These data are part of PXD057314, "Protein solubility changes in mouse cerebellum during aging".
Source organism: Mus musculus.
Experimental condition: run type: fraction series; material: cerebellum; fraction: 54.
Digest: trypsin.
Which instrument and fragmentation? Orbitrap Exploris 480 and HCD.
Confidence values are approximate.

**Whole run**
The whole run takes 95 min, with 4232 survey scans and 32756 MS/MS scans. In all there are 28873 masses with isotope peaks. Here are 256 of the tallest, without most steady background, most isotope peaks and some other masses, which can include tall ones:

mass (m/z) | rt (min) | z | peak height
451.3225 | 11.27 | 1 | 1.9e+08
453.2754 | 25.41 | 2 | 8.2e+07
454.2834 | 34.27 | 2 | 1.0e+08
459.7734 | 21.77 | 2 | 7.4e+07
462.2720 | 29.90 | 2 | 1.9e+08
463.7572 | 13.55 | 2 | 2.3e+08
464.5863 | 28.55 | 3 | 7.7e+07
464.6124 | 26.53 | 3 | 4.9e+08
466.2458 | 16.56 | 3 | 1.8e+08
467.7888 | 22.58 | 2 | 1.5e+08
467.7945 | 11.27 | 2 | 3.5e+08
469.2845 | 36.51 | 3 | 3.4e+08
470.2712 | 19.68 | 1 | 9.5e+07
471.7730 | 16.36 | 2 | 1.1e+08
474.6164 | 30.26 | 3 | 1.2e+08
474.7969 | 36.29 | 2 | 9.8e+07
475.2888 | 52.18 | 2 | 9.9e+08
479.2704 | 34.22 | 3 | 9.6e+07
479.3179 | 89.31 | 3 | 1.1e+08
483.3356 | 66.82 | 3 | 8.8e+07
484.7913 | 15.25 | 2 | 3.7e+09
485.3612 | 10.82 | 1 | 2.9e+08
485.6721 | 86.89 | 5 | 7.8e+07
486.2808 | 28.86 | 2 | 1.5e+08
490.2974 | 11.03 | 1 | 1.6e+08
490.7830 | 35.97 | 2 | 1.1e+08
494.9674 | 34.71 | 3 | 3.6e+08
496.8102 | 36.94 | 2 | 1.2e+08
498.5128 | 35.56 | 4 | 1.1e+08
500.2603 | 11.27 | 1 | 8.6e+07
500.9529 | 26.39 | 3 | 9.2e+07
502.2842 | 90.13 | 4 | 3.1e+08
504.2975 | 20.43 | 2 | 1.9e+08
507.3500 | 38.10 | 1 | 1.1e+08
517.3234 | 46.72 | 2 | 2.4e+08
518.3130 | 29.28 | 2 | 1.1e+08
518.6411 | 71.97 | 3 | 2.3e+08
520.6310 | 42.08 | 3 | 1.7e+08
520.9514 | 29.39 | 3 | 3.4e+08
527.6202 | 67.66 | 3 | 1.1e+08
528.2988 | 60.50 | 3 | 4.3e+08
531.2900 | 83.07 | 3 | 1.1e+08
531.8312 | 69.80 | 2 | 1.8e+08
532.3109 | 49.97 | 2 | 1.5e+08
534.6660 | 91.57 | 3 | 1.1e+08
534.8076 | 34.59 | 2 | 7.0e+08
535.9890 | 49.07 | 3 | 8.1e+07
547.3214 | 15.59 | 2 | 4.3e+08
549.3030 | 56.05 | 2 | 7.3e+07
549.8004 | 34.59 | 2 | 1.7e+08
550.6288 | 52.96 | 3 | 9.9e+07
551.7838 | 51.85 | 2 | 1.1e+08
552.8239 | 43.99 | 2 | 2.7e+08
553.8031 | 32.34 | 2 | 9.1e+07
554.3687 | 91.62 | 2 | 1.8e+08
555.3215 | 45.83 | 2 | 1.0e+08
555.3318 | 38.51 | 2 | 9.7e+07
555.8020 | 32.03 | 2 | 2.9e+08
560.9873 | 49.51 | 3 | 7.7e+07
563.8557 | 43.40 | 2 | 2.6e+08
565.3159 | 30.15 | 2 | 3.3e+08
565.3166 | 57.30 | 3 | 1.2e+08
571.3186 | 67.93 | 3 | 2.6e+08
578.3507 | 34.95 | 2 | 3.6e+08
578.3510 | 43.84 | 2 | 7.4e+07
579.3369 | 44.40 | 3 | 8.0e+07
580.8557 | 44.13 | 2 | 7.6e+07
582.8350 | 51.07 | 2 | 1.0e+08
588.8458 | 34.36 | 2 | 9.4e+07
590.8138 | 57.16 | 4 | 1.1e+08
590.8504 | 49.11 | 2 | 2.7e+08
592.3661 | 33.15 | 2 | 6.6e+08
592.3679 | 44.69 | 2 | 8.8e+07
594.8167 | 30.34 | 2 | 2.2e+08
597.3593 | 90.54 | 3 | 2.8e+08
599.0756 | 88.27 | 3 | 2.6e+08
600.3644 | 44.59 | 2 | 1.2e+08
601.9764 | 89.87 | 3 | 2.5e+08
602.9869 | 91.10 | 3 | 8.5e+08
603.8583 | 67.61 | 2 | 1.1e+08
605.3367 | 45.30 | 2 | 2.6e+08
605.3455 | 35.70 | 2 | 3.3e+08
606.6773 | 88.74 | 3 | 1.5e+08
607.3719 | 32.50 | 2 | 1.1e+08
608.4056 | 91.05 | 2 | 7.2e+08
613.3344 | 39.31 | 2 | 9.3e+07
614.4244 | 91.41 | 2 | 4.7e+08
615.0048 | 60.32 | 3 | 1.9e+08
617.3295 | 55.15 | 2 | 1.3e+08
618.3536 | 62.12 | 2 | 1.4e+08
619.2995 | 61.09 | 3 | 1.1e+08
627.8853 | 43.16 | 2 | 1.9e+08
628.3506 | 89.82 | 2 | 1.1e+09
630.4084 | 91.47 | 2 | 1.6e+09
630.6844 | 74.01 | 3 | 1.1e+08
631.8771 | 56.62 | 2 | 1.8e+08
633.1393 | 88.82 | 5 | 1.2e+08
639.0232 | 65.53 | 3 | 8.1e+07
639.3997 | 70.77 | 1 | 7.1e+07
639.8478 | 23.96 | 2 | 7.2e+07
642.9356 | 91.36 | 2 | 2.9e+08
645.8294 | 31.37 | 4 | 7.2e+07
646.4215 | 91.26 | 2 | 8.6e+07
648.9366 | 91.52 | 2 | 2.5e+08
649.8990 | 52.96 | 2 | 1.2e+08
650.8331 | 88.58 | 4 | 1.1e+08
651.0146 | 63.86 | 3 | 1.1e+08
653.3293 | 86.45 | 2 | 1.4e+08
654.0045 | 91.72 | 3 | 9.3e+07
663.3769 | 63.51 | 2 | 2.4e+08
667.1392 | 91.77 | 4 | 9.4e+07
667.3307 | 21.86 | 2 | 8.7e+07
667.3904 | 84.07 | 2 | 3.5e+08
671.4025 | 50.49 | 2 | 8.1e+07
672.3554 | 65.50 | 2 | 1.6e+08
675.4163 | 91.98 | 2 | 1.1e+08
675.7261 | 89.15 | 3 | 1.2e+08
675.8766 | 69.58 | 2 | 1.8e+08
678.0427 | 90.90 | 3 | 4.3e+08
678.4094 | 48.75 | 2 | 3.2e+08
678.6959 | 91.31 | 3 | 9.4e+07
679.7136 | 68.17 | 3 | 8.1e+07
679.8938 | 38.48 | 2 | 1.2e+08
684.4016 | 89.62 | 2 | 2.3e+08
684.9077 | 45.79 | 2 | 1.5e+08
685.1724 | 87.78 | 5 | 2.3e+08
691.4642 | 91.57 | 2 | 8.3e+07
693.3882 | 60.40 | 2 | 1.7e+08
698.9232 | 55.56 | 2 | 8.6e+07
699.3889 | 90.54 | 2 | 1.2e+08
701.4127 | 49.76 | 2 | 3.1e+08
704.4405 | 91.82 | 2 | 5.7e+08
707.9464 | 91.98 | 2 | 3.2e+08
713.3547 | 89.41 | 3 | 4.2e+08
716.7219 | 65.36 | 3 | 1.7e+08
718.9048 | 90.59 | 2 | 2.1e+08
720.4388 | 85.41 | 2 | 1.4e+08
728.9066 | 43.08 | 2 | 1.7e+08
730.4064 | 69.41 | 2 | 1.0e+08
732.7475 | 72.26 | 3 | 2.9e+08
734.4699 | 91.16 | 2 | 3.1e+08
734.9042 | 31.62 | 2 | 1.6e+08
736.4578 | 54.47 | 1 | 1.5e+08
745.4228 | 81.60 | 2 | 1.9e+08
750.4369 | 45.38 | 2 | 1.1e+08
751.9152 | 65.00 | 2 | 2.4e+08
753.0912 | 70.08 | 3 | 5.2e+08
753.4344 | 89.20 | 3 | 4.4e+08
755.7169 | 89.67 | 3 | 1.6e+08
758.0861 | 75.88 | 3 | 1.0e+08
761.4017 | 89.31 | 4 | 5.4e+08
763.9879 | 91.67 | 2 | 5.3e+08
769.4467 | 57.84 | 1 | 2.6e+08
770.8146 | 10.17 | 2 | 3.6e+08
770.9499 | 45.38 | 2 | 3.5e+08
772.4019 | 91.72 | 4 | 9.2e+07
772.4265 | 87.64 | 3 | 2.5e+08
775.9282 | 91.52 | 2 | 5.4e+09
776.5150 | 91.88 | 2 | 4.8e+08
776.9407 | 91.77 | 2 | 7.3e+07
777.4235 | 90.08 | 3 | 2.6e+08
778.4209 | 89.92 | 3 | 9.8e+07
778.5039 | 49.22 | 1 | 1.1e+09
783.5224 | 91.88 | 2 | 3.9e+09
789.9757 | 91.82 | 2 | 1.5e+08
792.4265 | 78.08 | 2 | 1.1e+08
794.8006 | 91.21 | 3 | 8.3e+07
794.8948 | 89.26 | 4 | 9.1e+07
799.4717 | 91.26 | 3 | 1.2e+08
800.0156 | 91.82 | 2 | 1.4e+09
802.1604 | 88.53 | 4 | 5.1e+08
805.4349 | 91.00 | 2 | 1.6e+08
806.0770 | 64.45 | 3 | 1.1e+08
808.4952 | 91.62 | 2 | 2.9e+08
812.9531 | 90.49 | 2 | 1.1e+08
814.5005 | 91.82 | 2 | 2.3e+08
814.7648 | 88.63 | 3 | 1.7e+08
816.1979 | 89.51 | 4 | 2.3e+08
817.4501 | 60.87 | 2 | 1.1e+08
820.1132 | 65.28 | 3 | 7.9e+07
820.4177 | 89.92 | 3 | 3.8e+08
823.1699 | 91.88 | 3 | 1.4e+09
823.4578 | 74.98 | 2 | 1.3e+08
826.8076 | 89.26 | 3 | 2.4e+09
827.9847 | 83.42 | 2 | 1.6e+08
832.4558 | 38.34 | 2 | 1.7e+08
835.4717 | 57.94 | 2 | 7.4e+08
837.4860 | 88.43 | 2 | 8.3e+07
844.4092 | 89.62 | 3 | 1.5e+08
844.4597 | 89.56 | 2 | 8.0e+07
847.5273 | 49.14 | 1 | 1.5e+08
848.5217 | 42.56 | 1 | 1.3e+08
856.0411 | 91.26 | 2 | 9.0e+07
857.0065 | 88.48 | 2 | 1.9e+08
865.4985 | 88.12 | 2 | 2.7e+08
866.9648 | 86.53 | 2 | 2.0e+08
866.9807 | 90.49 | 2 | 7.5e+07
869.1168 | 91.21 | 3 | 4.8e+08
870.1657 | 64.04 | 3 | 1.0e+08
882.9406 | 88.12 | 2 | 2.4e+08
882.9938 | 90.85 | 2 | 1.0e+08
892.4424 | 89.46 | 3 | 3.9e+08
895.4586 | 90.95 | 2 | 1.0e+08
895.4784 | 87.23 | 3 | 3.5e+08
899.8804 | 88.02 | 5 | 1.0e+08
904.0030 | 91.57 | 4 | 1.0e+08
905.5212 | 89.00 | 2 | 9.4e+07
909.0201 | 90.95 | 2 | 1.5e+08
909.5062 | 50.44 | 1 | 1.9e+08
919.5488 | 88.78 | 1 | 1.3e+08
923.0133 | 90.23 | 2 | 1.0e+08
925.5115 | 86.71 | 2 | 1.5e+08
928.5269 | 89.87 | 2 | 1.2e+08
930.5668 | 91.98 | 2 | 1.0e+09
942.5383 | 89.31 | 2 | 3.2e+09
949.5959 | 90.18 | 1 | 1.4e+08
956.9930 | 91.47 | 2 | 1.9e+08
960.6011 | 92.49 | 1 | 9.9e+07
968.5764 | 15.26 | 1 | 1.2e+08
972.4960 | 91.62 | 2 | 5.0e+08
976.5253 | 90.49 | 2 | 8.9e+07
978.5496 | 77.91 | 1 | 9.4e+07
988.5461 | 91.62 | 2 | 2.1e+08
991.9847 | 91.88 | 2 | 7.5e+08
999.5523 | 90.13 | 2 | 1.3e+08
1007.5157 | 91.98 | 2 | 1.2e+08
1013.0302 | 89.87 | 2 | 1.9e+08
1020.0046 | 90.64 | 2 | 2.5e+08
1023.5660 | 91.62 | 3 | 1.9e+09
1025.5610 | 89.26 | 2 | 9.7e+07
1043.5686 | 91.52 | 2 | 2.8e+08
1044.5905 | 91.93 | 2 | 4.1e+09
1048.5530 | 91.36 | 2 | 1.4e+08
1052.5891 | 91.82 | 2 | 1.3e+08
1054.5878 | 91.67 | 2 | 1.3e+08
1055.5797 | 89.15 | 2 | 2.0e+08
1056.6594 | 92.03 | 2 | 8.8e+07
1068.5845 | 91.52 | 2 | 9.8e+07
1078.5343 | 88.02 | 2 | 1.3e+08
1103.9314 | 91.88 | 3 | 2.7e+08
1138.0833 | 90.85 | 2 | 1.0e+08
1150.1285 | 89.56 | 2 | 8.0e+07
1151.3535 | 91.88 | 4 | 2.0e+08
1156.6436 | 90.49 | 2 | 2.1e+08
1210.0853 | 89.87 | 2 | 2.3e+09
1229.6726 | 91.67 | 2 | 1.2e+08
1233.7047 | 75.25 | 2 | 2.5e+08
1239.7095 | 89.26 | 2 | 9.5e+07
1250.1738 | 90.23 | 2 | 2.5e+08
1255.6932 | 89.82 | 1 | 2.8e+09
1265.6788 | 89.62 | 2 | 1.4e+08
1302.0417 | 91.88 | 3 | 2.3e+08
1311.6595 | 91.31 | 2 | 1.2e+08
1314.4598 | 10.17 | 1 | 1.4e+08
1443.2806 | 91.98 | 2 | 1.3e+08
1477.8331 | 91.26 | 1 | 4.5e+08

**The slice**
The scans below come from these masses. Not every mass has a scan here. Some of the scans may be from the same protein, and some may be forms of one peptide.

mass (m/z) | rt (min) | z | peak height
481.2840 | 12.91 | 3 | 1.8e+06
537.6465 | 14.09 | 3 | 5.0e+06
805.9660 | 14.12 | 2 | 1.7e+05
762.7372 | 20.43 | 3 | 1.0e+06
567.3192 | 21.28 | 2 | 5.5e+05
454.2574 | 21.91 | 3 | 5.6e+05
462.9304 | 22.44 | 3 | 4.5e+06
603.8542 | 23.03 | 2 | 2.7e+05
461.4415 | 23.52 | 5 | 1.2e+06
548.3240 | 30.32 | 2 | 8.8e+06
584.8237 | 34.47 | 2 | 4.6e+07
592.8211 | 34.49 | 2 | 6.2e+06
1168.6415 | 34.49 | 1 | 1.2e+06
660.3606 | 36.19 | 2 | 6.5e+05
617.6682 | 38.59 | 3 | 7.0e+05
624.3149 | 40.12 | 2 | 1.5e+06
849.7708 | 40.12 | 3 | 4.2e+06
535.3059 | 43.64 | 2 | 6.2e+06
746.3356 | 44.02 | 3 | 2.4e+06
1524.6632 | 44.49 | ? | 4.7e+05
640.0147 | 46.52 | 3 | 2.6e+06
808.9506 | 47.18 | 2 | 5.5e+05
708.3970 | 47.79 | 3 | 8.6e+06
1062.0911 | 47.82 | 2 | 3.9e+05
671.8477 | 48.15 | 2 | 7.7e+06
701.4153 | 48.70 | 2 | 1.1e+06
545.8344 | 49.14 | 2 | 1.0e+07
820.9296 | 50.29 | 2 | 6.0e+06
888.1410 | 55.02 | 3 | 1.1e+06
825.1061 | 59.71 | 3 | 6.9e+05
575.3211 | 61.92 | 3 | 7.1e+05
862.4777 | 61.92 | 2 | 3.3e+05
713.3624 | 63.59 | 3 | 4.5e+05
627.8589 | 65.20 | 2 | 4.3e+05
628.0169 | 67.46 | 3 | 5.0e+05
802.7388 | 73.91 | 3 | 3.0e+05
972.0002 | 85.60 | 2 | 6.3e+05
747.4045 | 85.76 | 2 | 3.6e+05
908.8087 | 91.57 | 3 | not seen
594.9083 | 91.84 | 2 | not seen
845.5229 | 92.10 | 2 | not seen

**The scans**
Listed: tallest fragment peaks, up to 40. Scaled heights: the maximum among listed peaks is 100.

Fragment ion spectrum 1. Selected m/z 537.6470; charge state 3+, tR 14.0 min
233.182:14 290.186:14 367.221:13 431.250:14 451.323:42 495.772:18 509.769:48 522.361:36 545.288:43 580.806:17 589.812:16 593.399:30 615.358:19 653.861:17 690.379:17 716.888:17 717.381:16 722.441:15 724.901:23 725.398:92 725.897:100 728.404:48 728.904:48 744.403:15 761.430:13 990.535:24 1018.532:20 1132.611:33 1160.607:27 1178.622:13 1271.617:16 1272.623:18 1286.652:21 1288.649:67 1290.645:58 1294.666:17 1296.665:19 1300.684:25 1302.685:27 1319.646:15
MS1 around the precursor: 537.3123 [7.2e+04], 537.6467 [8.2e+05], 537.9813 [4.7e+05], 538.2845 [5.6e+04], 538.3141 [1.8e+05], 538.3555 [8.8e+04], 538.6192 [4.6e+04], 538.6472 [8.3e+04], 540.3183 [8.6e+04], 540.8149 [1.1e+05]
Peak labels: y1+ 451.32; y2+ 522.36; y3+ 593.40; y4+ 722.44; b4+ 761.43; b6+ 1018.53; b6++ 509.77; b7++ 545.29; b8+ 1160.61; b8++ 580.81; b3-NH3+ 615.36; b4-NH3+ 744.40; a6+ 990.54; a8+ 1132.61
Candidate: (+304.21)-RGNEQEAAK(+304.21)
Estimated probability: 99%

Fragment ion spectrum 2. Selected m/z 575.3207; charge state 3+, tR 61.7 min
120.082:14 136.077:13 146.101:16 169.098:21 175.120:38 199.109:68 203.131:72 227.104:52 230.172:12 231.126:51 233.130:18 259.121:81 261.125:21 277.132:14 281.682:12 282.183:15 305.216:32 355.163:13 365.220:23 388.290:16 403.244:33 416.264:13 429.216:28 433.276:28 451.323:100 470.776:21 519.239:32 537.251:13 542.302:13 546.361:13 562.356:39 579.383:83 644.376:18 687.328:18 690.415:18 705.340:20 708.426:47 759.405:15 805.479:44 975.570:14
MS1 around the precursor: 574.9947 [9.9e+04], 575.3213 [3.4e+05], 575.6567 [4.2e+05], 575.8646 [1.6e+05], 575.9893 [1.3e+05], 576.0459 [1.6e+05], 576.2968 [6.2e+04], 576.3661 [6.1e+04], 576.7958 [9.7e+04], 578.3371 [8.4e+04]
Peak labels: y1+ 451.32; y2+ 579.38; y3+ 708.43; y4+ 805.48; y4++ 403.24; b2+ 277.13; b4+ 537.25; b6+ 705.34; y2-NH3+ 562.36; y2-NH3++ 281.68; y3-H2O+ 690.42; b2-H2O+ 259.12; b4-H2O+ 519.24; b6-H2O+ 687.33; int(PA) 169.10; int(TP) 199.11; int(PE) 227.10; int(PY-CO) 233.13; int(PY) 261.13; int(PAL) 282.18; int(PEQ) 355.16; int(PYPA) 429.22; int(PYPAL) 542.30; Imm-Y 136.08; intact tag 305.22
Candidate: (+42.01)-PHPYPALTPEQK(+304.21)
Estimated probability: 99%

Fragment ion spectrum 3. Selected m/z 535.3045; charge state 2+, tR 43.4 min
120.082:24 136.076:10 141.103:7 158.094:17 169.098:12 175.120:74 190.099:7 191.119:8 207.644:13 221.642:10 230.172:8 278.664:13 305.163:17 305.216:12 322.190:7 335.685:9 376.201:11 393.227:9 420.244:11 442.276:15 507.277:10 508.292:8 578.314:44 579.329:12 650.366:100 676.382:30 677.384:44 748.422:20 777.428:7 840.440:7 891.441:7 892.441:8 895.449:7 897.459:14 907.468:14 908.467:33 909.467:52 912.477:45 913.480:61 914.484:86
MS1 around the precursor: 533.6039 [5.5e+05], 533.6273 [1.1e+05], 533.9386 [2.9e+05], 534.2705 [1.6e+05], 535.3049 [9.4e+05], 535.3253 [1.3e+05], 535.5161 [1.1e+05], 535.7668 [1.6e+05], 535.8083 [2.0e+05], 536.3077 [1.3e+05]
Peak labels: y1+ 175.12; y2+ 322.19; y3+ 393.23; y6+ 650.37; b1+ 420.24; b2+ 507.28; b3+ 578.31; b4+ 677.38; b5+ 748.42; y1-NH3+ 158.09; y2-NH3+ 305.16; y3-NH3+ 376.20; Imm-F 120.08; intact tag 305.22
Candidate: (+304.21)-DSAVAFR
Estimated probability: 99%

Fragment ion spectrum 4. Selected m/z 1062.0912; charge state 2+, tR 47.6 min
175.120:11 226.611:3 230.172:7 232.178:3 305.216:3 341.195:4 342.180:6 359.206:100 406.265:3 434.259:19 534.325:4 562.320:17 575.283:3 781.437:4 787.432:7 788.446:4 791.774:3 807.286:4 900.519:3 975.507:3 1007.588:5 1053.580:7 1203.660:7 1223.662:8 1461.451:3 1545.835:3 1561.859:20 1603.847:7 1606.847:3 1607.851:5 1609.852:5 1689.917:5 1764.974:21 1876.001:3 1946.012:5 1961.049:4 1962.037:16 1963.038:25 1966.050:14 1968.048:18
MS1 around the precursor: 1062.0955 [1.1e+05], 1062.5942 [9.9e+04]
Peak labels: y1+ 175.12; y3+ 359.21; y5+ 575.28; y6+ 1007.59; y8+ 1223.66; y11+ 1561.86; y11++ 781.44; y12+ 1689.92; b1+ 434.26; b2+ 562.32; b4+ 787.43; b5+ 900.52; b10+ 1764.97; y3-H2O+ 341.20; y3-NH3+ 342.18; a1+ 406.27; a2+ 534.33; precursor-NH3++ 1053.58; intact tag 305.22
Candidate: (+304.21)-EQPQLSEK(+304.21)TDPSR
Estimated probability: 99%

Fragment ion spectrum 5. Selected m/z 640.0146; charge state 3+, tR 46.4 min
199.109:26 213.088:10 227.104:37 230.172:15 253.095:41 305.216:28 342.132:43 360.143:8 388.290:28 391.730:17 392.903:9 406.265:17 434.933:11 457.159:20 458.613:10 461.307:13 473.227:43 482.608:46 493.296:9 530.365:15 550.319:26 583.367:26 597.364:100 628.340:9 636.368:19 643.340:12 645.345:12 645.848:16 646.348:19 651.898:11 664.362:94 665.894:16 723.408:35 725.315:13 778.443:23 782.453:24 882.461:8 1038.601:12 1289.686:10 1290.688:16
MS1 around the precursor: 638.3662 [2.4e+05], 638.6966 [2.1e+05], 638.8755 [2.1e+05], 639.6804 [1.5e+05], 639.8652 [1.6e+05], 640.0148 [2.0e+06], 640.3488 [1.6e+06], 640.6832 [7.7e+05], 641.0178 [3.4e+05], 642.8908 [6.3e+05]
Peak labels: y4+ 473.23; y6+ 725.32; b1+ 406.27; b2+ 493.30; b3+ 550.32; b4+ 664.36; b6++ 597.36; b7++ 665.89; b8++ 723.41; b4-H2O+ 646.35; a4+ 636.37; int(DPE) 342.13; int(DPED) 457.16; int(PK(+304.21)HD) 782.45; intact tag 305.22
Candidate: (+304.21)-TSGNPK(+304.21)HDPEDL
Estimated probability: 99%

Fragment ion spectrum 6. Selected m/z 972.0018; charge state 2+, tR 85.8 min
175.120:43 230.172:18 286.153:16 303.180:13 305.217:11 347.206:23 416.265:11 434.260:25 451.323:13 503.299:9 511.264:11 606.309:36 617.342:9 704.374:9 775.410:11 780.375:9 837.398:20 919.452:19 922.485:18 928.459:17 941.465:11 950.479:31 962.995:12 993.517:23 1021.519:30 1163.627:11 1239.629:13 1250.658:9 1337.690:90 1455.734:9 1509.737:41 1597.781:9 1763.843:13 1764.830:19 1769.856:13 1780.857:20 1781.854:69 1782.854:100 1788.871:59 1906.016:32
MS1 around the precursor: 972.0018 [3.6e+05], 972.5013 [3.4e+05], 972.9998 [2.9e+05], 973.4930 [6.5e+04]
Peak labels: y1+ 175.12; y2+ 303.18; y3+ 416.27; y4+ 503.30; y5+ 617.34; y6+ 704.37; y7+ 775.41; y8+ 922.49; y9+ 993.52; y11+ 1163.63; y12+ 1250.66; y13+ 1337.69; y15+ 1509.74; b1+ 434.26; b3+ 606.31; b5+ 780.38; b6+ 837.40; b7+ 950.48; b8+ 1021.52; b10+ 1239.63; y2-NH3+ 286.15; precursor-H2O++ 963.00; intact tag 305.22
Candidate: (+304.21)-EGDSSGLAFASNSLQR
Estimated probability: 99%

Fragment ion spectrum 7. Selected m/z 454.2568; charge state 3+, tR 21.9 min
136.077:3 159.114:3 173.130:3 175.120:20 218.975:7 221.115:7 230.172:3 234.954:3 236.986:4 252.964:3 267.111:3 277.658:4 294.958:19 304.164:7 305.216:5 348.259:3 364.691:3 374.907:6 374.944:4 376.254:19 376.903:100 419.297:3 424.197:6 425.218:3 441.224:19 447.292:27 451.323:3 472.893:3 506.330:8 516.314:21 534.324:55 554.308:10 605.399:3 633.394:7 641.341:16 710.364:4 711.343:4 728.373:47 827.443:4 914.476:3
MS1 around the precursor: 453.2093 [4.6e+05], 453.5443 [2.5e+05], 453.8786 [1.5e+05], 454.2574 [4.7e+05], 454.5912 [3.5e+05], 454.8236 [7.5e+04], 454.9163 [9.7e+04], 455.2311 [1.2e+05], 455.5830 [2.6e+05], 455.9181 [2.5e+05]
Peak labels: y1+ 175.12; y2+ 304.16; y3+ 441.22; y3++ 221.12; y4+ 554.31; y4++ 277.66; y5+ 641.34; y6+ 728.37; y6++ 364.69; y7+ 827.44; y8+ 914.48; b1+ 376.25; b2+ 447.29; b3+ 534.32; b4+ 633.39; y3-NH3+ 424.20; y6-H2O+ 710.36; y6-NH3+ 711.34; b3-H2O+ 516.31; a1+ 348.26; a2+ 419.30; a3+ 506.33; a4+ 605.40; int(HE) 267.11; int(SSLH) 425.22; intact tag 305.22
Candidate: (+304.21)-AASVSSLHER
Estimated probability: 99%

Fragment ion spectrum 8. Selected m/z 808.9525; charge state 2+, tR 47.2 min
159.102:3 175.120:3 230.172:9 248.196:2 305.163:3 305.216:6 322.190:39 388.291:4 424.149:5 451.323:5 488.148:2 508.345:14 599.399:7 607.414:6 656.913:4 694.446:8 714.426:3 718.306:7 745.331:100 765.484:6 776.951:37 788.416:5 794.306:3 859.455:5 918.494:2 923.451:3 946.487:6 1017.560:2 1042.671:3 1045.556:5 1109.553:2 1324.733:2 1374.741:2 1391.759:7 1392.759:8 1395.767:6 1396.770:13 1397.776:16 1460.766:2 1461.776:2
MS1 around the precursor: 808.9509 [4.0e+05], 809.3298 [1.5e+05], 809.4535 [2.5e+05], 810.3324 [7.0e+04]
Peak labels: y1+ 451.32; y2+ 508.35; y3+ 607.41; y4+ 694.45; y5+ 765.48; y6++ 599.40; y7++ 656.91; y8++ 714.43; b5+ 923.45; b7+ 1109.55; b4-CH4SO+ 788.42; b5-CH4SO+ 859.46; b6-CH4SO+ 946.49; b7-CH4SO+ 1045.56; precursor-CH4SO++ 776.95; intact tag 305.22
Candidate: (+42.01)-M(+15.99)DDK(+304.21)ASVGK(+304.21)
Estimated probability: 99%

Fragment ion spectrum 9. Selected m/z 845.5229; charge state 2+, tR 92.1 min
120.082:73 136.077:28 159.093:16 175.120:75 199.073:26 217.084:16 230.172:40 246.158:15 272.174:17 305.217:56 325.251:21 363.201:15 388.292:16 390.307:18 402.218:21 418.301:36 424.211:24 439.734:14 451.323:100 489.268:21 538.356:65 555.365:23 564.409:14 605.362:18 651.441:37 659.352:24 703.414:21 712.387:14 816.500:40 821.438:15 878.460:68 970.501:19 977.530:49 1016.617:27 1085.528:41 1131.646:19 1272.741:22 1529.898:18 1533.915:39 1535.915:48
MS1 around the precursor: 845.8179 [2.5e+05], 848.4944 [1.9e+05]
Peak labels: y1+ 175.12; y2+ 272.17; y5+ 555.37; y11+ 1272.74; b1+ 418.30; a1+ 390.31; Imm-F 120.08; intact tag 305.22
Candidate: (+304.21)-LFIQSLEGLLPR
Estimated probability: 60%

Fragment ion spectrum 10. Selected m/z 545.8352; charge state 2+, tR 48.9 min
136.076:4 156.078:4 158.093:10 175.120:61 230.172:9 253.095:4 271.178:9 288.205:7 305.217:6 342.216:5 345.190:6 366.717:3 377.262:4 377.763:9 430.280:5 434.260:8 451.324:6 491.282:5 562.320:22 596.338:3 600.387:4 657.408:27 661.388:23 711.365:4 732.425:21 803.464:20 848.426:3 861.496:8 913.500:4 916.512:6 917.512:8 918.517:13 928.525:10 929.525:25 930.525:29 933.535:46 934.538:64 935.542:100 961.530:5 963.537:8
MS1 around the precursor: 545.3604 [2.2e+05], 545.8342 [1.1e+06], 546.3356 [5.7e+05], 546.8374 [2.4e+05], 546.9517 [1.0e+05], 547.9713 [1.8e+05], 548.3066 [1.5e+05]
Peak labels: y1+ 175.12; y2+ 288.21; y4+ 430.28; y6+ 600.39; y7+ 657.41; b1+ 434.26; b2+ 491.28; b3+ 562.32; b4+ 661.39; b5+ 732.43; b6+ 803.46; y1-NH3+ 158.09; y2-NH3+ 271.18; y3-NH3+ 342.22; intact tag 305.22
Candidate: (+304.21)-EGAVAALR
Estimated probability: 99%

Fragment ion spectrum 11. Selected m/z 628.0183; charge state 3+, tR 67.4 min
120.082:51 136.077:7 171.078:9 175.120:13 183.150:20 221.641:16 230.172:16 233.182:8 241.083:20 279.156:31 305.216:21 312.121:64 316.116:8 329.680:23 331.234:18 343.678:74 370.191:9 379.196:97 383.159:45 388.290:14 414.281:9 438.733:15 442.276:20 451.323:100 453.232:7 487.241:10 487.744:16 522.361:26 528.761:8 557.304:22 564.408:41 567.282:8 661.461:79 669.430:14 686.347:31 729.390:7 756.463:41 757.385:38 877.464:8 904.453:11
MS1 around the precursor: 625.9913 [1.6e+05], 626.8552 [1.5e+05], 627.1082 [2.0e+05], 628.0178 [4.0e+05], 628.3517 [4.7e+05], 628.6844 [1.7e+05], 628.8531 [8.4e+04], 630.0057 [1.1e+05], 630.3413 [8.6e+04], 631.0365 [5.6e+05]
Peak labels: y1+ 451.32; y2+ 564.41; y3+ 661.46; y3++ 331.23; b1+ 442.28; b1++ 221.64; b2+ 557.30; b2++ 279.16; b3+ 686.35; b3++ 343.68; b4+ 757.39; b4++ 379.20; b5+ 904.45; b4-H2O++ 370.19; b6-H2O++ 487.24; a1+ 414.28; a4+ 729.39; int(DEA) 316.12; Imm-F 120.08; intact tag 305.22
Candidate: (+304.21)-HDEAFSTEPLK(+304.21)
Estimated probability: 99%

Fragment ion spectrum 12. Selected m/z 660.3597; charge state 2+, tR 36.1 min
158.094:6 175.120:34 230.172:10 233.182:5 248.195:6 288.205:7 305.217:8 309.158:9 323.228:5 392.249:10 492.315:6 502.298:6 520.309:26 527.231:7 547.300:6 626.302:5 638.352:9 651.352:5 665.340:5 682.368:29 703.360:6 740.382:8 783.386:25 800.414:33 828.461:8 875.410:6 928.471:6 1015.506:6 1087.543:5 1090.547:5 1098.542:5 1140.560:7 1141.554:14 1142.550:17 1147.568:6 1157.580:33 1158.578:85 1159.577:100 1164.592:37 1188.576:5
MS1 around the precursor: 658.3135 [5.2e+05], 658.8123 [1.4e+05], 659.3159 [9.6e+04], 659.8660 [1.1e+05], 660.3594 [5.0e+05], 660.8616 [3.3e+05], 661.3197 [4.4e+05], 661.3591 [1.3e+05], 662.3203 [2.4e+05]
Peak labels: y1+ 175.12; y6+ 703.36; y7+ 800.41; y8+ 928.47; b1+ 392.25; b2+ 520.31; b5+ 828.46; y1-NH3+ 158.09; y7-NH3+ 783.39; b2-H2O+ 502.30; a2+ 492.32; precursor-H2O++ 651.35; int(PPN) 309.16; int(PPNMS) 527.23; int(PPNMSV) 626.30; intact tag 305.22
Candidate: (+304.21)-SQPPNMSVR
Estimated probability: 99%

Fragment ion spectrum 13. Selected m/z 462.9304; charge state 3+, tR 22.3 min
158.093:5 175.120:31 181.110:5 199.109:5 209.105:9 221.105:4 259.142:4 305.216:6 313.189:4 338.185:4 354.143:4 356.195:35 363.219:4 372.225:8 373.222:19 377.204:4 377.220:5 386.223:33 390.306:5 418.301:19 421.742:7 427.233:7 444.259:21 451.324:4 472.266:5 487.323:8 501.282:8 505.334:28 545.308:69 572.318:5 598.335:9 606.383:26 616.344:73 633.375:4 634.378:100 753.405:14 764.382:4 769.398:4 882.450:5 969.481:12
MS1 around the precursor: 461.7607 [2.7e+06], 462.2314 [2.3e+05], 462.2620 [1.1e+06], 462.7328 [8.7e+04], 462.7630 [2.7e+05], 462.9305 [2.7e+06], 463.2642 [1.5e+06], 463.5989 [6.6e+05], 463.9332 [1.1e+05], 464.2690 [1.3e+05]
Peak labels: y1+ 175.12; y3+ 373.22; y4+ 444.26; y5+ 545.31; y6+ 616.34; y7+ 753.41; y7++ 377.20; y8+ 882.45; y9+ 969.48; b1+ 418.30; b2+ 505.33; b3+ 634.38; b4++ 386.22; b5++ 421.74; b6++ 472.27; y1-NH3+ 158.09; y2-NH3+ 259.14; y3-NH3+ 356.20; y4-NH3+ 427.23; y6-H2O+ 598.34; b2-H2O+ 487.32; b4-H2O++ 377.22; a1+ 390.31; a3+ 606.38; int(HA-CO) 181.11; int(PT) 199.11; int(HA) 209.11; int(SEH) 354.14; intact tag 305.22
Candidate: (+304.21)-LSEHATAPTR
Estimated probability: 99%

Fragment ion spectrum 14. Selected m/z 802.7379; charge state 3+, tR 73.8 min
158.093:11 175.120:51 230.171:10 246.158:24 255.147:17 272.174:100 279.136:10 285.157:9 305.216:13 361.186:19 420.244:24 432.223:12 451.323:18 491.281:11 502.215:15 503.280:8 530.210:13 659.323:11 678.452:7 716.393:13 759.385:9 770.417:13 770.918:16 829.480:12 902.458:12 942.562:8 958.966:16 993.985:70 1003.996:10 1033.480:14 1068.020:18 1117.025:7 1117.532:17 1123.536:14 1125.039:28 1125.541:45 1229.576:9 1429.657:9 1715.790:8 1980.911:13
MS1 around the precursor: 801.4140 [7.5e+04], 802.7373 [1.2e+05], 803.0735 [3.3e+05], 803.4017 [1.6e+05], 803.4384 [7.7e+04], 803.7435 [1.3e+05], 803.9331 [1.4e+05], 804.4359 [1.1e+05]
Peak labels: y1+ 175.12; y2+ 272.17; y11+ 1033.48; y14++ 659.32; y21++ 993.99; b1+ 420.24; b2+ 491.28; b5+ 716.39; b6+ 829.48; b17++ 902.46; b20++ 1068.02; y1-NH3+ 158.09; y2-NH3+ 255.15; y13-NH3+ 1229.58; y15-NH3+ 1429.66; b18-H2O++ 958.97; intact tag 305.22
Candidate: (+304.21)-DAPGALMEAGRGTGSAGMAEPR
Estimated probability: 90%

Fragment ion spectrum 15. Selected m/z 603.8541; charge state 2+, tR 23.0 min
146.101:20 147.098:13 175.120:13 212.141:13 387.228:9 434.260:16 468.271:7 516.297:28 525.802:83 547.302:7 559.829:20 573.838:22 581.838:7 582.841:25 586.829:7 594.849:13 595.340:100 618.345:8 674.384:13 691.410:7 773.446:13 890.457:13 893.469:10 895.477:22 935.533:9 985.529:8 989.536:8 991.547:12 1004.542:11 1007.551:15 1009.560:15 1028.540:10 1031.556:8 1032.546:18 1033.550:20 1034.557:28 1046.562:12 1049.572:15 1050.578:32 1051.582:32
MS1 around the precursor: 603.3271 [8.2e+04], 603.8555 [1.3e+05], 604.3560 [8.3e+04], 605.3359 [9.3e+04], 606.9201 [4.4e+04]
Peak labels: y1+ 175.12; y4+ 516.30; y6+ 773.45; y6++ 387.23; b1+ 434.26; b3+ 691.41; b5+ 935.53; b5++ 468.27; b3-NH3+ 674.38; precursor-H2O++ 594.85; precursor-NH3++ 595.34
Candidate: (+304.21)-ETRPFPR
Estimated probability: 80%

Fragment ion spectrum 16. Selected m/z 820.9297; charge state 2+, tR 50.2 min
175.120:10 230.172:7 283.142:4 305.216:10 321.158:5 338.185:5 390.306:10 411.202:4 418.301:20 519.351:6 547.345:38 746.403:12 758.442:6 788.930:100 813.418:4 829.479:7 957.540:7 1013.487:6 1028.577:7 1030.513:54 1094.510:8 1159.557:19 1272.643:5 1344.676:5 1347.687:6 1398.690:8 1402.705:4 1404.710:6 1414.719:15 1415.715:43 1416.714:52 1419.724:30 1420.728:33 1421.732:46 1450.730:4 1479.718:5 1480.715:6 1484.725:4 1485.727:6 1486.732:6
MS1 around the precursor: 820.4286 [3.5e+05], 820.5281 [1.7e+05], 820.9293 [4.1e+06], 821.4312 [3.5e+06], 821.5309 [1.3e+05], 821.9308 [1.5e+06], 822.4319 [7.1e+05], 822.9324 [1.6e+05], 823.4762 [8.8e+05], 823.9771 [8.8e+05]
Peak labels: y1+ 175.12; y2+ 338.19; y9+ 1094.51; b1+ 418.30; b2+ 547.35; b4+ 758.44; b5+ 829.48; b6+ 957.54; b7+ 1028.58; y2-NH3+ 321.16; y9-CH4SO+ 1030.51; y10-CH4SO+ 1159.56; a1+ 390.31; a2+ 519.35; precursor-CH4SO++ 788.93; int(PNA) 283.14; int(PNAQ) 411.20; intact tag 305.22
Candidate: (+304.21)-LEPNAQAQM(+15.99)YR
Estimated probability: 99%

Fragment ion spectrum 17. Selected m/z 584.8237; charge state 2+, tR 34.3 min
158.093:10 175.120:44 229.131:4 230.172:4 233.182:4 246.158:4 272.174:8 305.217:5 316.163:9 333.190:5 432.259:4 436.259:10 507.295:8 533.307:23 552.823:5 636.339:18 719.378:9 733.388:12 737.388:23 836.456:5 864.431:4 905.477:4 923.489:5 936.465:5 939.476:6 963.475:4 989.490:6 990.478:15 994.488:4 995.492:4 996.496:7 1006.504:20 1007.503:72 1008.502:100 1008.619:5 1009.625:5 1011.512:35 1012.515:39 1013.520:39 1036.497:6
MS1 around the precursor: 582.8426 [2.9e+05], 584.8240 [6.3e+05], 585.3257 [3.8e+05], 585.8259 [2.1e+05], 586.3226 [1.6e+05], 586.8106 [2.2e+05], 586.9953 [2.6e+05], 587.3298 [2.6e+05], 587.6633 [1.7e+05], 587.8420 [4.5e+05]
Peak labels: y1+ 175.12; y2+ 246.16; y3+ 333.19; y4+ 432.26; y5+ 533.31; y7+ 733.39; b1+ 436.26; b2+ 507.30; b3+ 636.34; b4+ 737.39; b5+ 836.46; b6+ 923.49; y1-NH3+ 158.09; y2-NH3+ 229.13; y3-NH3+ 316.16; b4-H2O+ 719.38; b6-H2O+ 905.48; intact tag 305.22
Candidate: (+304.21)-MAETVSAR
Estimated probability: 99%

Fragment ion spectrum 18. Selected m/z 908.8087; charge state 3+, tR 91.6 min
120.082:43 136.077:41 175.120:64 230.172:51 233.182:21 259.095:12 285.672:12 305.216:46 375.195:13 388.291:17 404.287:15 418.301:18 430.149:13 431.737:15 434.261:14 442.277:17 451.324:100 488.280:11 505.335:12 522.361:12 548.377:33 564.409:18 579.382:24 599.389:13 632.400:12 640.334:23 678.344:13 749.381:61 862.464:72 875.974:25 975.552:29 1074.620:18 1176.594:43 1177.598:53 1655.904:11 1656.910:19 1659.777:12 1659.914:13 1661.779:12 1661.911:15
Peak labels: y1+ 451.32; y2+ 579.38; b4+ 678.34; b5+ 749.38; b6+ 862.46; b7+ 975.55; b8+ 1074.62; Imm-F 120.08; Imm-Y 136.08; intact tag 305.22
Candidate: (+304.21)-DSNGAILVYDVTDEDSFQK(+304.21)
Estimated probability: 90%

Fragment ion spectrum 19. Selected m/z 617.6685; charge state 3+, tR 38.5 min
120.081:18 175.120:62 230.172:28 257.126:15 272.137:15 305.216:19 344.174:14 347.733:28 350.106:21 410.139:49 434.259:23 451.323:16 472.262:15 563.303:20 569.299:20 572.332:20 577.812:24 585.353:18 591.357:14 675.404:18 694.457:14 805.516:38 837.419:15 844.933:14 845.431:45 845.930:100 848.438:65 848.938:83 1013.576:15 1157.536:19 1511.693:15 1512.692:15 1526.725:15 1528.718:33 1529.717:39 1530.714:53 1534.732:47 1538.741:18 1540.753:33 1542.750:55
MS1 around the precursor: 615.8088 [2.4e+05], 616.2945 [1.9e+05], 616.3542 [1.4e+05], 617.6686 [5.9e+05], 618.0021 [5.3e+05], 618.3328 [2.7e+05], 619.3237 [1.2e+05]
Peak labels: y1+ 175.12; y3+ 694.46; y3++ 347.73; y6+ 1013.58; b1+ 434.26; b2+ 563.30; b8+ 1157.54; Imm-F 120.08; intact tag 305.22
Candidate: (+304.21)-EESTSGFDK(+304.21)SR
Estimated probability: 99%

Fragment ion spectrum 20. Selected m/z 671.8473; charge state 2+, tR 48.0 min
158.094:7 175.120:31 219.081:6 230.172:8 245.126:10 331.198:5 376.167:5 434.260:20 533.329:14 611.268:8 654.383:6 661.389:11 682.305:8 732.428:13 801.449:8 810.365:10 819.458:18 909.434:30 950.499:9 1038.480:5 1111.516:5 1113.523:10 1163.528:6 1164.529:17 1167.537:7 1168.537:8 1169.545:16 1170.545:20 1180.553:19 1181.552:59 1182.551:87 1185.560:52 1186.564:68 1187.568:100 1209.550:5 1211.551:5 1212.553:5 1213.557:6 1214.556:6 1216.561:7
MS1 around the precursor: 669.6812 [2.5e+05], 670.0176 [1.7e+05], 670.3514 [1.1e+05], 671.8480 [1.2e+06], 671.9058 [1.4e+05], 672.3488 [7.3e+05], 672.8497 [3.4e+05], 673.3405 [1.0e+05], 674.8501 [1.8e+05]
Peak labels: y1+ 175.12; y5+ 611.27; y6+ 682.31; y7+ 810.37; y8+ 909.43; b1+ 434.26; b2+ 533.33; b3+ 661.39; b4+ 732.43; b5+ 819.46; b6+ 950.50; y1-NH3+ 158.09; y2-NH3+ 245.13; y3-NH3+ 376.17; b5-H2O+ 801.45
Candidate: (+304.21)-EVQASMMSR
Estimated probability: 99%

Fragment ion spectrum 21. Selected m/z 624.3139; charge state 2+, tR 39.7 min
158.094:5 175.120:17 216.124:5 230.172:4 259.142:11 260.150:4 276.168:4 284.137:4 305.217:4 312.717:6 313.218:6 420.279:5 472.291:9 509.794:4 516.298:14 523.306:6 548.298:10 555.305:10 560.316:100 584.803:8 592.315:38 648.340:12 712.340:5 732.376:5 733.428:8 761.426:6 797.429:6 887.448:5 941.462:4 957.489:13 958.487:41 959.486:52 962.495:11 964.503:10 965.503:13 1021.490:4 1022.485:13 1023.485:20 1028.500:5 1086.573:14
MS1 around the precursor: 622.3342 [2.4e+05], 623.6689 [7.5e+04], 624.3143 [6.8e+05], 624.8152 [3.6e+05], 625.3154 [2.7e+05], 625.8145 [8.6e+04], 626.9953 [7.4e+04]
Peak labels: y1+ 175.12; y2+ 276.17; b3+ 712.34; y1-NH3+ 158.09; y2-NH3+ 259.14; y4-CH4SO+ 472.29; y6-CH4SO+ 732.38; a2+ 555.31; precursor-CH4SO++ 592.32; intact tag 305.22
Candidate: (+304.21)-M(+15.99)MEIM(+15.99)TR
Estimated probability: 55%
Next best: (+304.21)-MM(+15.99)EIM(+15.99)TR (prob. 30%); (+304.21)-M(+15.99)M(+15.99)EIMTR (prob. 5%)
The fragments leave the site open.

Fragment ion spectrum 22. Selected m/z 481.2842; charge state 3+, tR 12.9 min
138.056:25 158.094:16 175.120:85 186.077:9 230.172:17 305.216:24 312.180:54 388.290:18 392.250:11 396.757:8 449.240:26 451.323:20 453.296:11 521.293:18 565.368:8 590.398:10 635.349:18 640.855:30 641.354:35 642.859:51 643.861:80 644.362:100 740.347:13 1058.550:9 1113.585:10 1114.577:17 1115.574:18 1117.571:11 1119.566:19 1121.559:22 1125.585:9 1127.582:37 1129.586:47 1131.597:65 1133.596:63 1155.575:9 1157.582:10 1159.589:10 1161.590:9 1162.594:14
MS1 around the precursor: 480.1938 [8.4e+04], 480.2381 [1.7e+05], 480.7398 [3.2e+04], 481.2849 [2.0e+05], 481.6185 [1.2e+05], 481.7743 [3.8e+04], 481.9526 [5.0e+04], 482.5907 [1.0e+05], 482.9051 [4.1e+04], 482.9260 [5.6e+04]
Peak labels: y1+ 175.12; y4++ 396.76; b1+ 392.25; b2+ 521.29; y1-NH3+ 158.09; intact tag 305.22
Candidate: (+304.21)-SEEGK(+304.21)QR
Estimated probability: 35%
Next best: (+304.21)-SEENAK(+304.21)R (prob. 25%)
More than one sequence is compatible with the scan.

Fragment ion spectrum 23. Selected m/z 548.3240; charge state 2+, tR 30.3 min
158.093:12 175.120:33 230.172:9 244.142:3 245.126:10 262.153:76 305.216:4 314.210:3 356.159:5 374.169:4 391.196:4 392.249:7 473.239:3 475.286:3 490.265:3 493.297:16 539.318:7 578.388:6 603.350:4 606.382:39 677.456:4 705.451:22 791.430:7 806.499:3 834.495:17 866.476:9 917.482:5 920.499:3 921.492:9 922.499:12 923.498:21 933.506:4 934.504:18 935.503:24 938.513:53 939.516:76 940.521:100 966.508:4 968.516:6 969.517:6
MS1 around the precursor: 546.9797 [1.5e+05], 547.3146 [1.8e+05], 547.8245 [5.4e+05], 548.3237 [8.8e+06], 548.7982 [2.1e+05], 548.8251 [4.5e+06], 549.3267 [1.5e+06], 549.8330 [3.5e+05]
Peak labels: y1+ 175.12; y2+ 262.15; y3+ 391.20; y4+ 490.27; y5+ 603.35; b1+ 392.25; b2+ 493.30; b3+ 606.38; b4+ 705.45; b5+ 834.50; y1-NH3+ 158.09; y2-H2O+ 244.14; y2-NH3+ 245.13; y3-NH3+ 374.17; y4-NH3+ 473.24; b2-H2O+ 475.29; a3+ 578.39; a4+ 677.46; a5+ 806.50; precursor-H2O++ 539.32; int(TLV) 314.21; intact tag 305.22
Candidate: (+304.21)-STLVESR
Estimated probability: 99%

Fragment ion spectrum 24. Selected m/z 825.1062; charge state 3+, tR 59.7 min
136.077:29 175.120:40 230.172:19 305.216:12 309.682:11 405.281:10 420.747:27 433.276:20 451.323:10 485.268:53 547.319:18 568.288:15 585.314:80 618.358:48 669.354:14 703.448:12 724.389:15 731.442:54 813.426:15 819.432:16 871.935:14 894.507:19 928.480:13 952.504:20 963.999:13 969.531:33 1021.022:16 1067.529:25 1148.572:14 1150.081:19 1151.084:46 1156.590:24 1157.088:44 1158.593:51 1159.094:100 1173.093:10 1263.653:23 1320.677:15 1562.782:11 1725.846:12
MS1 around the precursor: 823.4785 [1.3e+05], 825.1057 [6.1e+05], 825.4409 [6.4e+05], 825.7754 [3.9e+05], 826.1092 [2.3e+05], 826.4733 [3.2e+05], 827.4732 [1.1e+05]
Peak labels: y1+ 175.12; y5+ 585.31; y7++ 420.75; y8+ 969.53; y8++ 485.27; y12++ 669.35; y15++ 871.94; y16++ 928.48; y17++ 964.00; y18++ 1021.02; b1+ 433.28; b2+ 547.32; b3+ 618.36; b4+ 731.44; b5+ 894.51; y5-NH3+ 568.29; y6-NH3+ 724.39; y8-NH3+ 952.50; y9-NH3+ 1067.53; y11-NH3+ 1263.65; y12-NH3+ 1320.68; y14-NH3+ 1562.78; y15-NH3+ 1725.85; a1+ 405.28; a4+ 703.45; precursor-NH3+++ 819.43; Imm-Y 136.08; intact tag 305.22
Candidate: (+304.21)-QNALYNQGPVDEVRPANQR
Estimated probability: 99%

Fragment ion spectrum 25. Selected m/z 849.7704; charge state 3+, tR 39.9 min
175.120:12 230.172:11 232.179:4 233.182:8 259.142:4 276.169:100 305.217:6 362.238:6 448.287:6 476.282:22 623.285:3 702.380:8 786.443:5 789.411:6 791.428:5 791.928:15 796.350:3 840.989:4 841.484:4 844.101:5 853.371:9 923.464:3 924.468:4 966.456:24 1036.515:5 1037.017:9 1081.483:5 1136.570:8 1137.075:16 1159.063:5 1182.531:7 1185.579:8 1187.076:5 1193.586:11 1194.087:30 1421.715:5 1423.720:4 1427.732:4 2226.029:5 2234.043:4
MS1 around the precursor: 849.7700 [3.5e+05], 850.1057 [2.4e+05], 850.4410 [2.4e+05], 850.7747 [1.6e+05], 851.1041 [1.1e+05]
Peak labels: y1+ 175.12; y2+ 276.17; y8+ 796.35; y9+ 853.37; y10+ 966.46; y11+ 1081.48; y12+ 1182.53; y16++ 923.46; y18++ 1036.52; b1+ 362.24; b2+ 476.28; b4+ 702.38; b5+ 789.41; b10++ 791.43; b18++ 1136.57; y2-NH3+ 259.14; a2+ 448.29; precursor-NH3+++ 844.10; intact tag 305.22; y18++ isotope 1037.02; b18++ isotope 1137.08
Candidate: (+304.21)-GNPESSGK(+304.21)TDLGSSSSGDTR
Estimated probability: 99%

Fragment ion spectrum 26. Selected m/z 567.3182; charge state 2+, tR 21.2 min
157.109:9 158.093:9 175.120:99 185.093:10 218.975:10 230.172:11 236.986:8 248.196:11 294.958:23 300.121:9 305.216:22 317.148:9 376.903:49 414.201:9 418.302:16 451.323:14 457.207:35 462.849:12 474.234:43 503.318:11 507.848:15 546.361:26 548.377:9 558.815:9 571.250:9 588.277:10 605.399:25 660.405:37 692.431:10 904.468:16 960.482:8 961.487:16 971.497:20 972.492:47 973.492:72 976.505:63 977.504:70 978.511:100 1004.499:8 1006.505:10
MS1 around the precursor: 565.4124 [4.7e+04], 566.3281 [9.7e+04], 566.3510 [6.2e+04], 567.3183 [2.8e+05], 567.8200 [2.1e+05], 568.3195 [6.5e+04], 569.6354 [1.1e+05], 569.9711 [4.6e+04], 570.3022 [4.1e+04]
Peak labels: y1+ 175.12; y4+ 474.23; y5+ 588.28; b1+ 418.30; b2+ 546.36; b3+ 660.41; y1-H2O+ 157.11; y1-NH3+ 158.09; y4-NH3+ 457.21; y5-NH3+ 571.25; int(PSD) 300.12; intact tag 305.22
Candidate: (+304.21)-LQNPSDR
Estimated probability: 70%

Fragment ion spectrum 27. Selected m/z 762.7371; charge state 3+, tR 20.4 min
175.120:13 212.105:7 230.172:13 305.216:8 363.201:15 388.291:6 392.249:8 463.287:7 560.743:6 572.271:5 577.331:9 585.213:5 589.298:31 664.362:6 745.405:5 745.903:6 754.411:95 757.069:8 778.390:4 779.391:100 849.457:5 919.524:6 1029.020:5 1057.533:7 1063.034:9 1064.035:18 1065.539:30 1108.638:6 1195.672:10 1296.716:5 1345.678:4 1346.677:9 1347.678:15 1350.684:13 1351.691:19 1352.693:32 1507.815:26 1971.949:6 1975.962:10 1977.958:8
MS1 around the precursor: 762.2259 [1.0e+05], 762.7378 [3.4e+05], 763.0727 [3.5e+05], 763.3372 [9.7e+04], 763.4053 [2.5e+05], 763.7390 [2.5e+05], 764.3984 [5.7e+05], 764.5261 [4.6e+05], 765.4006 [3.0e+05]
Peak labels: y1+ 175.12; y3+ 363.20; y5+ 589.30; y7+ 1108.64; y8+ 1195.67; y9+ 1296.72; y11+ 1507.82; y11++ 754.41; b1+ 392.25; b2+ 463.29; b3+ 577.33; b4+ 664.36; b5+ 779.39; b11++ 849.46; y5-NH3+ 572.27; y11-H2O++ 745.41; y11-NH3++ 745.90; precursor-NH3+++ 757.07; int(PN) 212.11; int(PNTSSK(+304.21)) 919.52; intact tag 305.22
Candidate: (+304.21)-SANSDPNTSSK(+304.21)PESTR
Estimated probability: 99%

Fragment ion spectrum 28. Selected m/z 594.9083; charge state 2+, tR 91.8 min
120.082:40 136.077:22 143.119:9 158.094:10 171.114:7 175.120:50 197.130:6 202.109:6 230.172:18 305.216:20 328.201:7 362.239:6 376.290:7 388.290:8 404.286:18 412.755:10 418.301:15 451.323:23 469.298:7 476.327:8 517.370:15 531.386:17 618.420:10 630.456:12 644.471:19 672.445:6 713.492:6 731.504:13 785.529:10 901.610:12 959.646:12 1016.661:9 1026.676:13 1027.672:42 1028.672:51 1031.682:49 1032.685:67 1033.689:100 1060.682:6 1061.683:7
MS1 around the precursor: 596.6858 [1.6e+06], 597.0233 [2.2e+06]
Peak labels: y1+ 175.12; y6+ 672.45; y7+ 785.53; b1+ 404.29; b2+ 517.37; b3+ 630.46; b4+ 731.50; b6+ 901.61; y1-NH3+ 158.09; y3-NH3+ 328.20; b4-H2O+ 713.49; a1+ 376.29; intact tag 305.22
Candidate: (+304.21)-VLLTLGIR
Estimated probability: 99%

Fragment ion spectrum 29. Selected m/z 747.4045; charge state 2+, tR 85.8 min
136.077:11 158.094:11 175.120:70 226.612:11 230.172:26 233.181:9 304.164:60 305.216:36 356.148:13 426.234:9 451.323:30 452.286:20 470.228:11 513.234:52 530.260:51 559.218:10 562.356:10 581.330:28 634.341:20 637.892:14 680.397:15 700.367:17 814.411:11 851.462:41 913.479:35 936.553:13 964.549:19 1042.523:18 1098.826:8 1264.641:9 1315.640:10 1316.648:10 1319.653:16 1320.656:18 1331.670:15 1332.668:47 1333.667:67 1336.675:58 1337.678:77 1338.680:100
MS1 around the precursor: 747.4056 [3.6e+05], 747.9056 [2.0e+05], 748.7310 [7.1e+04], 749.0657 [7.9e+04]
Peak labels: y1+ 175.12; y2+ 304.16; y4+ 530.26; y6+ 700.37; y7+ 814.41; y8+ 913.48; y9+ 1042.52; b1+ 452.29; b2+ 581.33; b3+ 680.40; b5+ 851.46; b6+ 964.55; y1-NH3+ 158.09; y4-NH3+ 513.23; a6+ 936.55; int(PEE) 356.15; intact tag 305.22
Candidate: (+304.21)-FEVNGIPEER
Estimated probability: 99%

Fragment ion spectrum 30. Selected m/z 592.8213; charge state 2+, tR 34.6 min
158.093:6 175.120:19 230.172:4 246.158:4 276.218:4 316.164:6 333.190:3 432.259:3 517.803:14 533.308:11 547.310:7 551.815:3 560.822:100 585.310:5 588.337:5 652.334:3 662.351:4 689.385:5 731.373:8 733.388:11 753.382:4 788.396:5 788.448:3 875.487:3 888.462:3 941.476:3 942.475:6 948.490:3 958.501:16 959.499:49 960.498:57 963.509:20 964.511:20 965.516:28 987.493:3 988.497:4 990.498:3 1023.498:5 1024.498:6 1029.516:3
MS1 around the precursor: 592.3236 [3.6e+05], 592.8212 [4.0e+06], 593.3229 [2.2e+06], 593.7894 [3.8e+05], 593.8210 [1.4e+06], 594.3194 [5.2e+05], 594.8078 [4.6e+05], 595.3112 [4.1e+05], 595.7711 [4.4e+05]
Relative to scan 17, this peptide measures about 16.00 Da heavier. Recurring here: that scan's y1+, y2+, y3+, y4+, y5+ and y7+. Moved by the same mass: scan 17's b3+ to 652.33, b4+ to 753.38.
Peak labels: y1+ 175.12; y2+ 246.16; y3+ 333.19; y4+ 432.26; y5+ 533.31; y6+ 662.35; y7+ 733.39; b3+ 652.33; b4+ 753.38; y1-NH3+ 158.09; y3-NH3+ 316.16; b3-CH4SO+ 588.34; b4-CH4SO+ 689.39; b5-CH4SO+ 788.45; b6-CH4SO+ 875.49; precursor-CH4SO++ 560.82
Candidate: (+304.21)-M(+15.99)AETVSAR
Estimated probability: 99%

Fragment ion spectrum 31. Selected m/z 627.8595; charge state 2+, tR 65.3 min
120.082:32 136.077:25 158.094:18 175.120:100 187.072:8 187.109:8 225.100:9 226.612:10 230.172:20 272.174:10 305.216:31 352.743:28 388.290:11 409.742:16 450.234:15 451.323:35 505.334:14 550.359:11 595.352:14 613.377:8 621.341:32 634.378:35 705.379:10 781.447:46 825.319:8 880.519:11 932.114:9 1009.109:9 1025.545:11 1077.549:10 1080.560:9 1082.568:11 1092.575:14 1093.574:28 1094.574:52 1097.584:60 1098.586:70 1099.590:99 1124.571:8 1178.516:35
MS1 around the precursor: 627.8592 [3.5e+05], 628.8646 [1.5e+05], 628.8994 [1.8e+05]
Peak labels: y1+ 175.12; y5+ 621.34; b2+ 505.33; b3+ 634.38; b4+ 781.45; b5+ 880.52; y1-NH3+ 158.09; Imm-F 120.08; intact tag 305.22
Candidate: (+304.21)-TVEFVAER
Estimated probability: 95%

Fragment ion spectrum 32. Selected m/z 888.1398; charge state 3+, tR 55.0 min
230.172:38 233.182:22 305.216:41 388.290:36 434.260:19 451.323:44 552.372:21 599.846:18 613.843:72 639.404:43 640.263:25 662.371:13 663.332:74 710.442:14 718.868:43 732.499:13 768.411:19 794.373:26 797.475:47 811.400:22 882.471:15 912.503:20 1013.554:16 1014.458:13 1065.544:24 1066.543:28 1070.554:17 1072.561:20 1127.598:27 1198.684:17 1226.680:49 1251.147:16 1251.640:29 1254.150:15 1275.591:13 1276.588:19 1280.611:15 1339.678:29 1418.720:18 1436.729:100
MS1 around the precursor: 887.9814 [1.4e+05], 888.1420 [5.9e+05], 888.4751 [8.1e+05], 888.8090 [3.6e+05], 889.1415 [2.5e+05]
Peak labels: y1+ 451.32; y2+ 552.37; y3+ 639.40; y4+ 710.44; y5+ 797.48; y6+ 912.50; y7+ 1013.55; y8+ 1127.60; y10+ 1339.68; y11+ 1436.73; y11++ 718.87; b1+ 434.26; b3+ 663.33; b4+ 794.37; b5+ 1226.68; b5++ 613.84; b6++ 662.37; b8++ 768.41; y11-H2O+ 1418.72; a5+ 1198.68; precursor-NH3+++ 882.47; int(PPDNTD) 640.26; intact tag 305.22
Candidate: (+304.21)-ENDMK(+304.21)PPDNTDSASTK(+304.21)
Estimated probability: 99%

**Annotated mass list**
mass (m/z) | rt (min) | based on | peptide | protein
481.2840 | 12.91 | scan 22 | (+304.21)-SEEGK(+304.21)QR (only a guess) | -
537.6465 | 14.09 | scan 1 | (+304.21)-RGNEQEAAK(+304.21) | Thrap3
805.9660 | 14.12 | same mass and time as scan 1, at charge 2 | (+304.21)-RGNEQEAAK(+304.21) | Thrap3
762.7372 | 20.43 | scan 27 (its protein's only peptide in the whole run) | (+304.21)-SANSDPNTSSK(+304.21)PESTR | Gtf3c1 (rests on one peptide)
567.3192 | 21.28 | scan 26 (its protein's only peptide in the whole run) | (+304.21)-LQNPSDR (uncertain) | Vapa, if the peptide is right (rests on one peptide)
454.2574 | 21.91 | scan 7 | (+304.21)-AASVSSLHER | Kif1a
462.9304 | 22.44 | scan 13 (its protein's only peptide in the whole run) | (+304.21)-LSEHATAPTR | Dut (rests on one peptide)
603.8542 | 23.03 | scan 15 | (+304.21)-ETRPFPR (uncertain) | Kif1a, if the peptide is right
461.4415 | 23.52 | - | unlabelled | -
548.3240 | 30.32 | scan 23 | (+304.21)-STLVESR | Mtor
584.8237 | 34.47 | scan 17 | (+304.21)-MAETVSAR | Gprin1
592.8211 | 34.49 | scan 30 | (+304.21)-M(+15.99)AETVSAR | Gprin1
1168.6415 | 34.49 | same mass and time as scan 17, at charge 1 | (+304.21)-MAETVSAR | Gprin1
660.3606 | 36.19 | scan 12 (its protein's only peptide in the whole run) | (+304.21)-SQPPNMSVR | Myt1l (rests on one peptide)
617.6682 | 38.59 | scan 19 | (+304.21)-EESTSGFDK(+304.21)SR | Thrap3
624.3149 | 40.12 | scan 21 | (+304.21)-M(+15.99)MEIM(+15.99)TR (site uncertain) | Rps3a
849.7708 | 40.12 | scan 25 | (+304.21)-GNPESSGK(+304.21)TDLGSSSSGDTR | Gprin1
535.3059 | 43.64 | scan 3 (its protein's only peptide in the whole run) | (+304.21)-DSAVAFR | Xkr7 (rests on one peptide)
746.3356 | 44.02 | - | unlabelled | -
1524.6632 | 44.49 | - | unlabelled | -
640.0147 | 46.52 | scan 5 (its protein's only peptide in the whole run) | (+304.21)-TSGNPK(+304.21)HDPEDL | Cnpy4 (rests on one peptide)
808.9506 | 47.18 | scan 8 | (+42.01)-M(+15.99)DDK(+304.21)ASVGK(+304.21) | Rabgap1
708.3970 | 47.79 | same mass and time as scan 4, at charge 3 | (+304.21)-EQPQLSEK(+304.21)TDPSR | Gprin1
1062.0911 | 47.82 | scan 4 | (+304.21)-EQPQLSEK(+304.21)TDPSR | Gprin1
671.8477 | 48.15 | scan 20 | (+304.21)-EVQASMMSR | Ckap4
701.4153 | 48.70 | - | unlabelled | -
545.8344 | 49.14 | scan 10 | (+304.21)-EGAVAALR | Mtor
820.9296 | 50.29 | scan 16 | (+304.21)-LEPNAQAQM(+15.99)YR | Ap2a1
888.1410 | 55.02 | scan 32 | (+304.21)-ENDMK(+304.21)PPDNTDSASTK(+304.21) | Gprin1
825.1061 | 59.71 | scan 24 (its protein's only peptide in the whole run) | (+304.21)-QNALYNQGPVDEVRPANQR | Fgd6 (rests on one peptide)
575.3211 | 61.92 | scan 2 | (+42.01)-PHPYPALTPEQK(+304.21) | Aldoa
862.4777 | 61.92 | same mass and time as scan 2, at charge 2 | (+42.01)-PHPYPALTPEQK(+304.21) | Aldoa
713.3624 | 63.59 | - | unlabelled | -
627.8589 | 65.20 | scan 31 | (+304.21)-TVEFVAER | Cdan1
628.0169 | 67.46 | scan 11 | (+304.21)-HDEAFSTEPLK(+304.21) | Kif1a (or a close relative)
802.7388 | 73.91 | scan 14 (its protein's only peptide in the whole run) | (+304.21)-DAPGALMEAGRGTGSAGMAEPR | Wnk2 (rests on one peptide)
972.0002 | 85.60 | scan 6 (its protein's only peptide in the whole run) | (+304.21)-EGDSSGLAFASNSLQR | Pard6a (rests on one peptide)
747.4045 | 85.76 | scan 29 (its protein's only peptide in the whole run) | (+304.21)-FEVNGIPEER | Sgce (rests on one peptide)
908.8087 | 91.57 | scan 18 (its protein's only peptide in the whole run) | (+304.21)-DSNGAILVYDVTDEDSFQK(+304.21) | Rab21 (rests on one peptide)
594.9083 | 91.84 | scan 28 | (+304.21)-VLLTLGIR | Ccar2
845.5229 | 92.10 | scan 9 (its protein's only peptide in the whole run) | (+304.21)-LFIQSLEGLLPR (uncertain) | Arfgef3, if the peptide is right (rests on one peptide)

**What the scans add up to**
- Scans 1 and 19: 2 peptides of Thyroid hormone receptor-associated protein 3 (Thrap3, Q569Z6). These scans cover residues 657-665 and 800-810 of its 951 residues.
- Scans 4, 17, 25, 30 and 32: 4 peptides of G protein-regulated inducer of neurite outgrowth 1 (Gprin1, Q3UNH4). These scans cover residues 230-245, 326-333, 420-439 and 588-600 of its 932 residues.
- Scans 7 and 11: 2 peptides of Kinesin-like protein KIF1A (Kif1a, P33173). These scans cover residues 414-423 and 1028-1038 of its 1695 residues. 1 of the peptides could also come from a close relative. Scan 15 may belong here too.
- Scans 10 and 23: 2 peptides of Serine/threonine-protein kinase mTOR (Mtor, Q9JLN9). These scans cover residues 207-214 and 354-360 of its 2549 residues.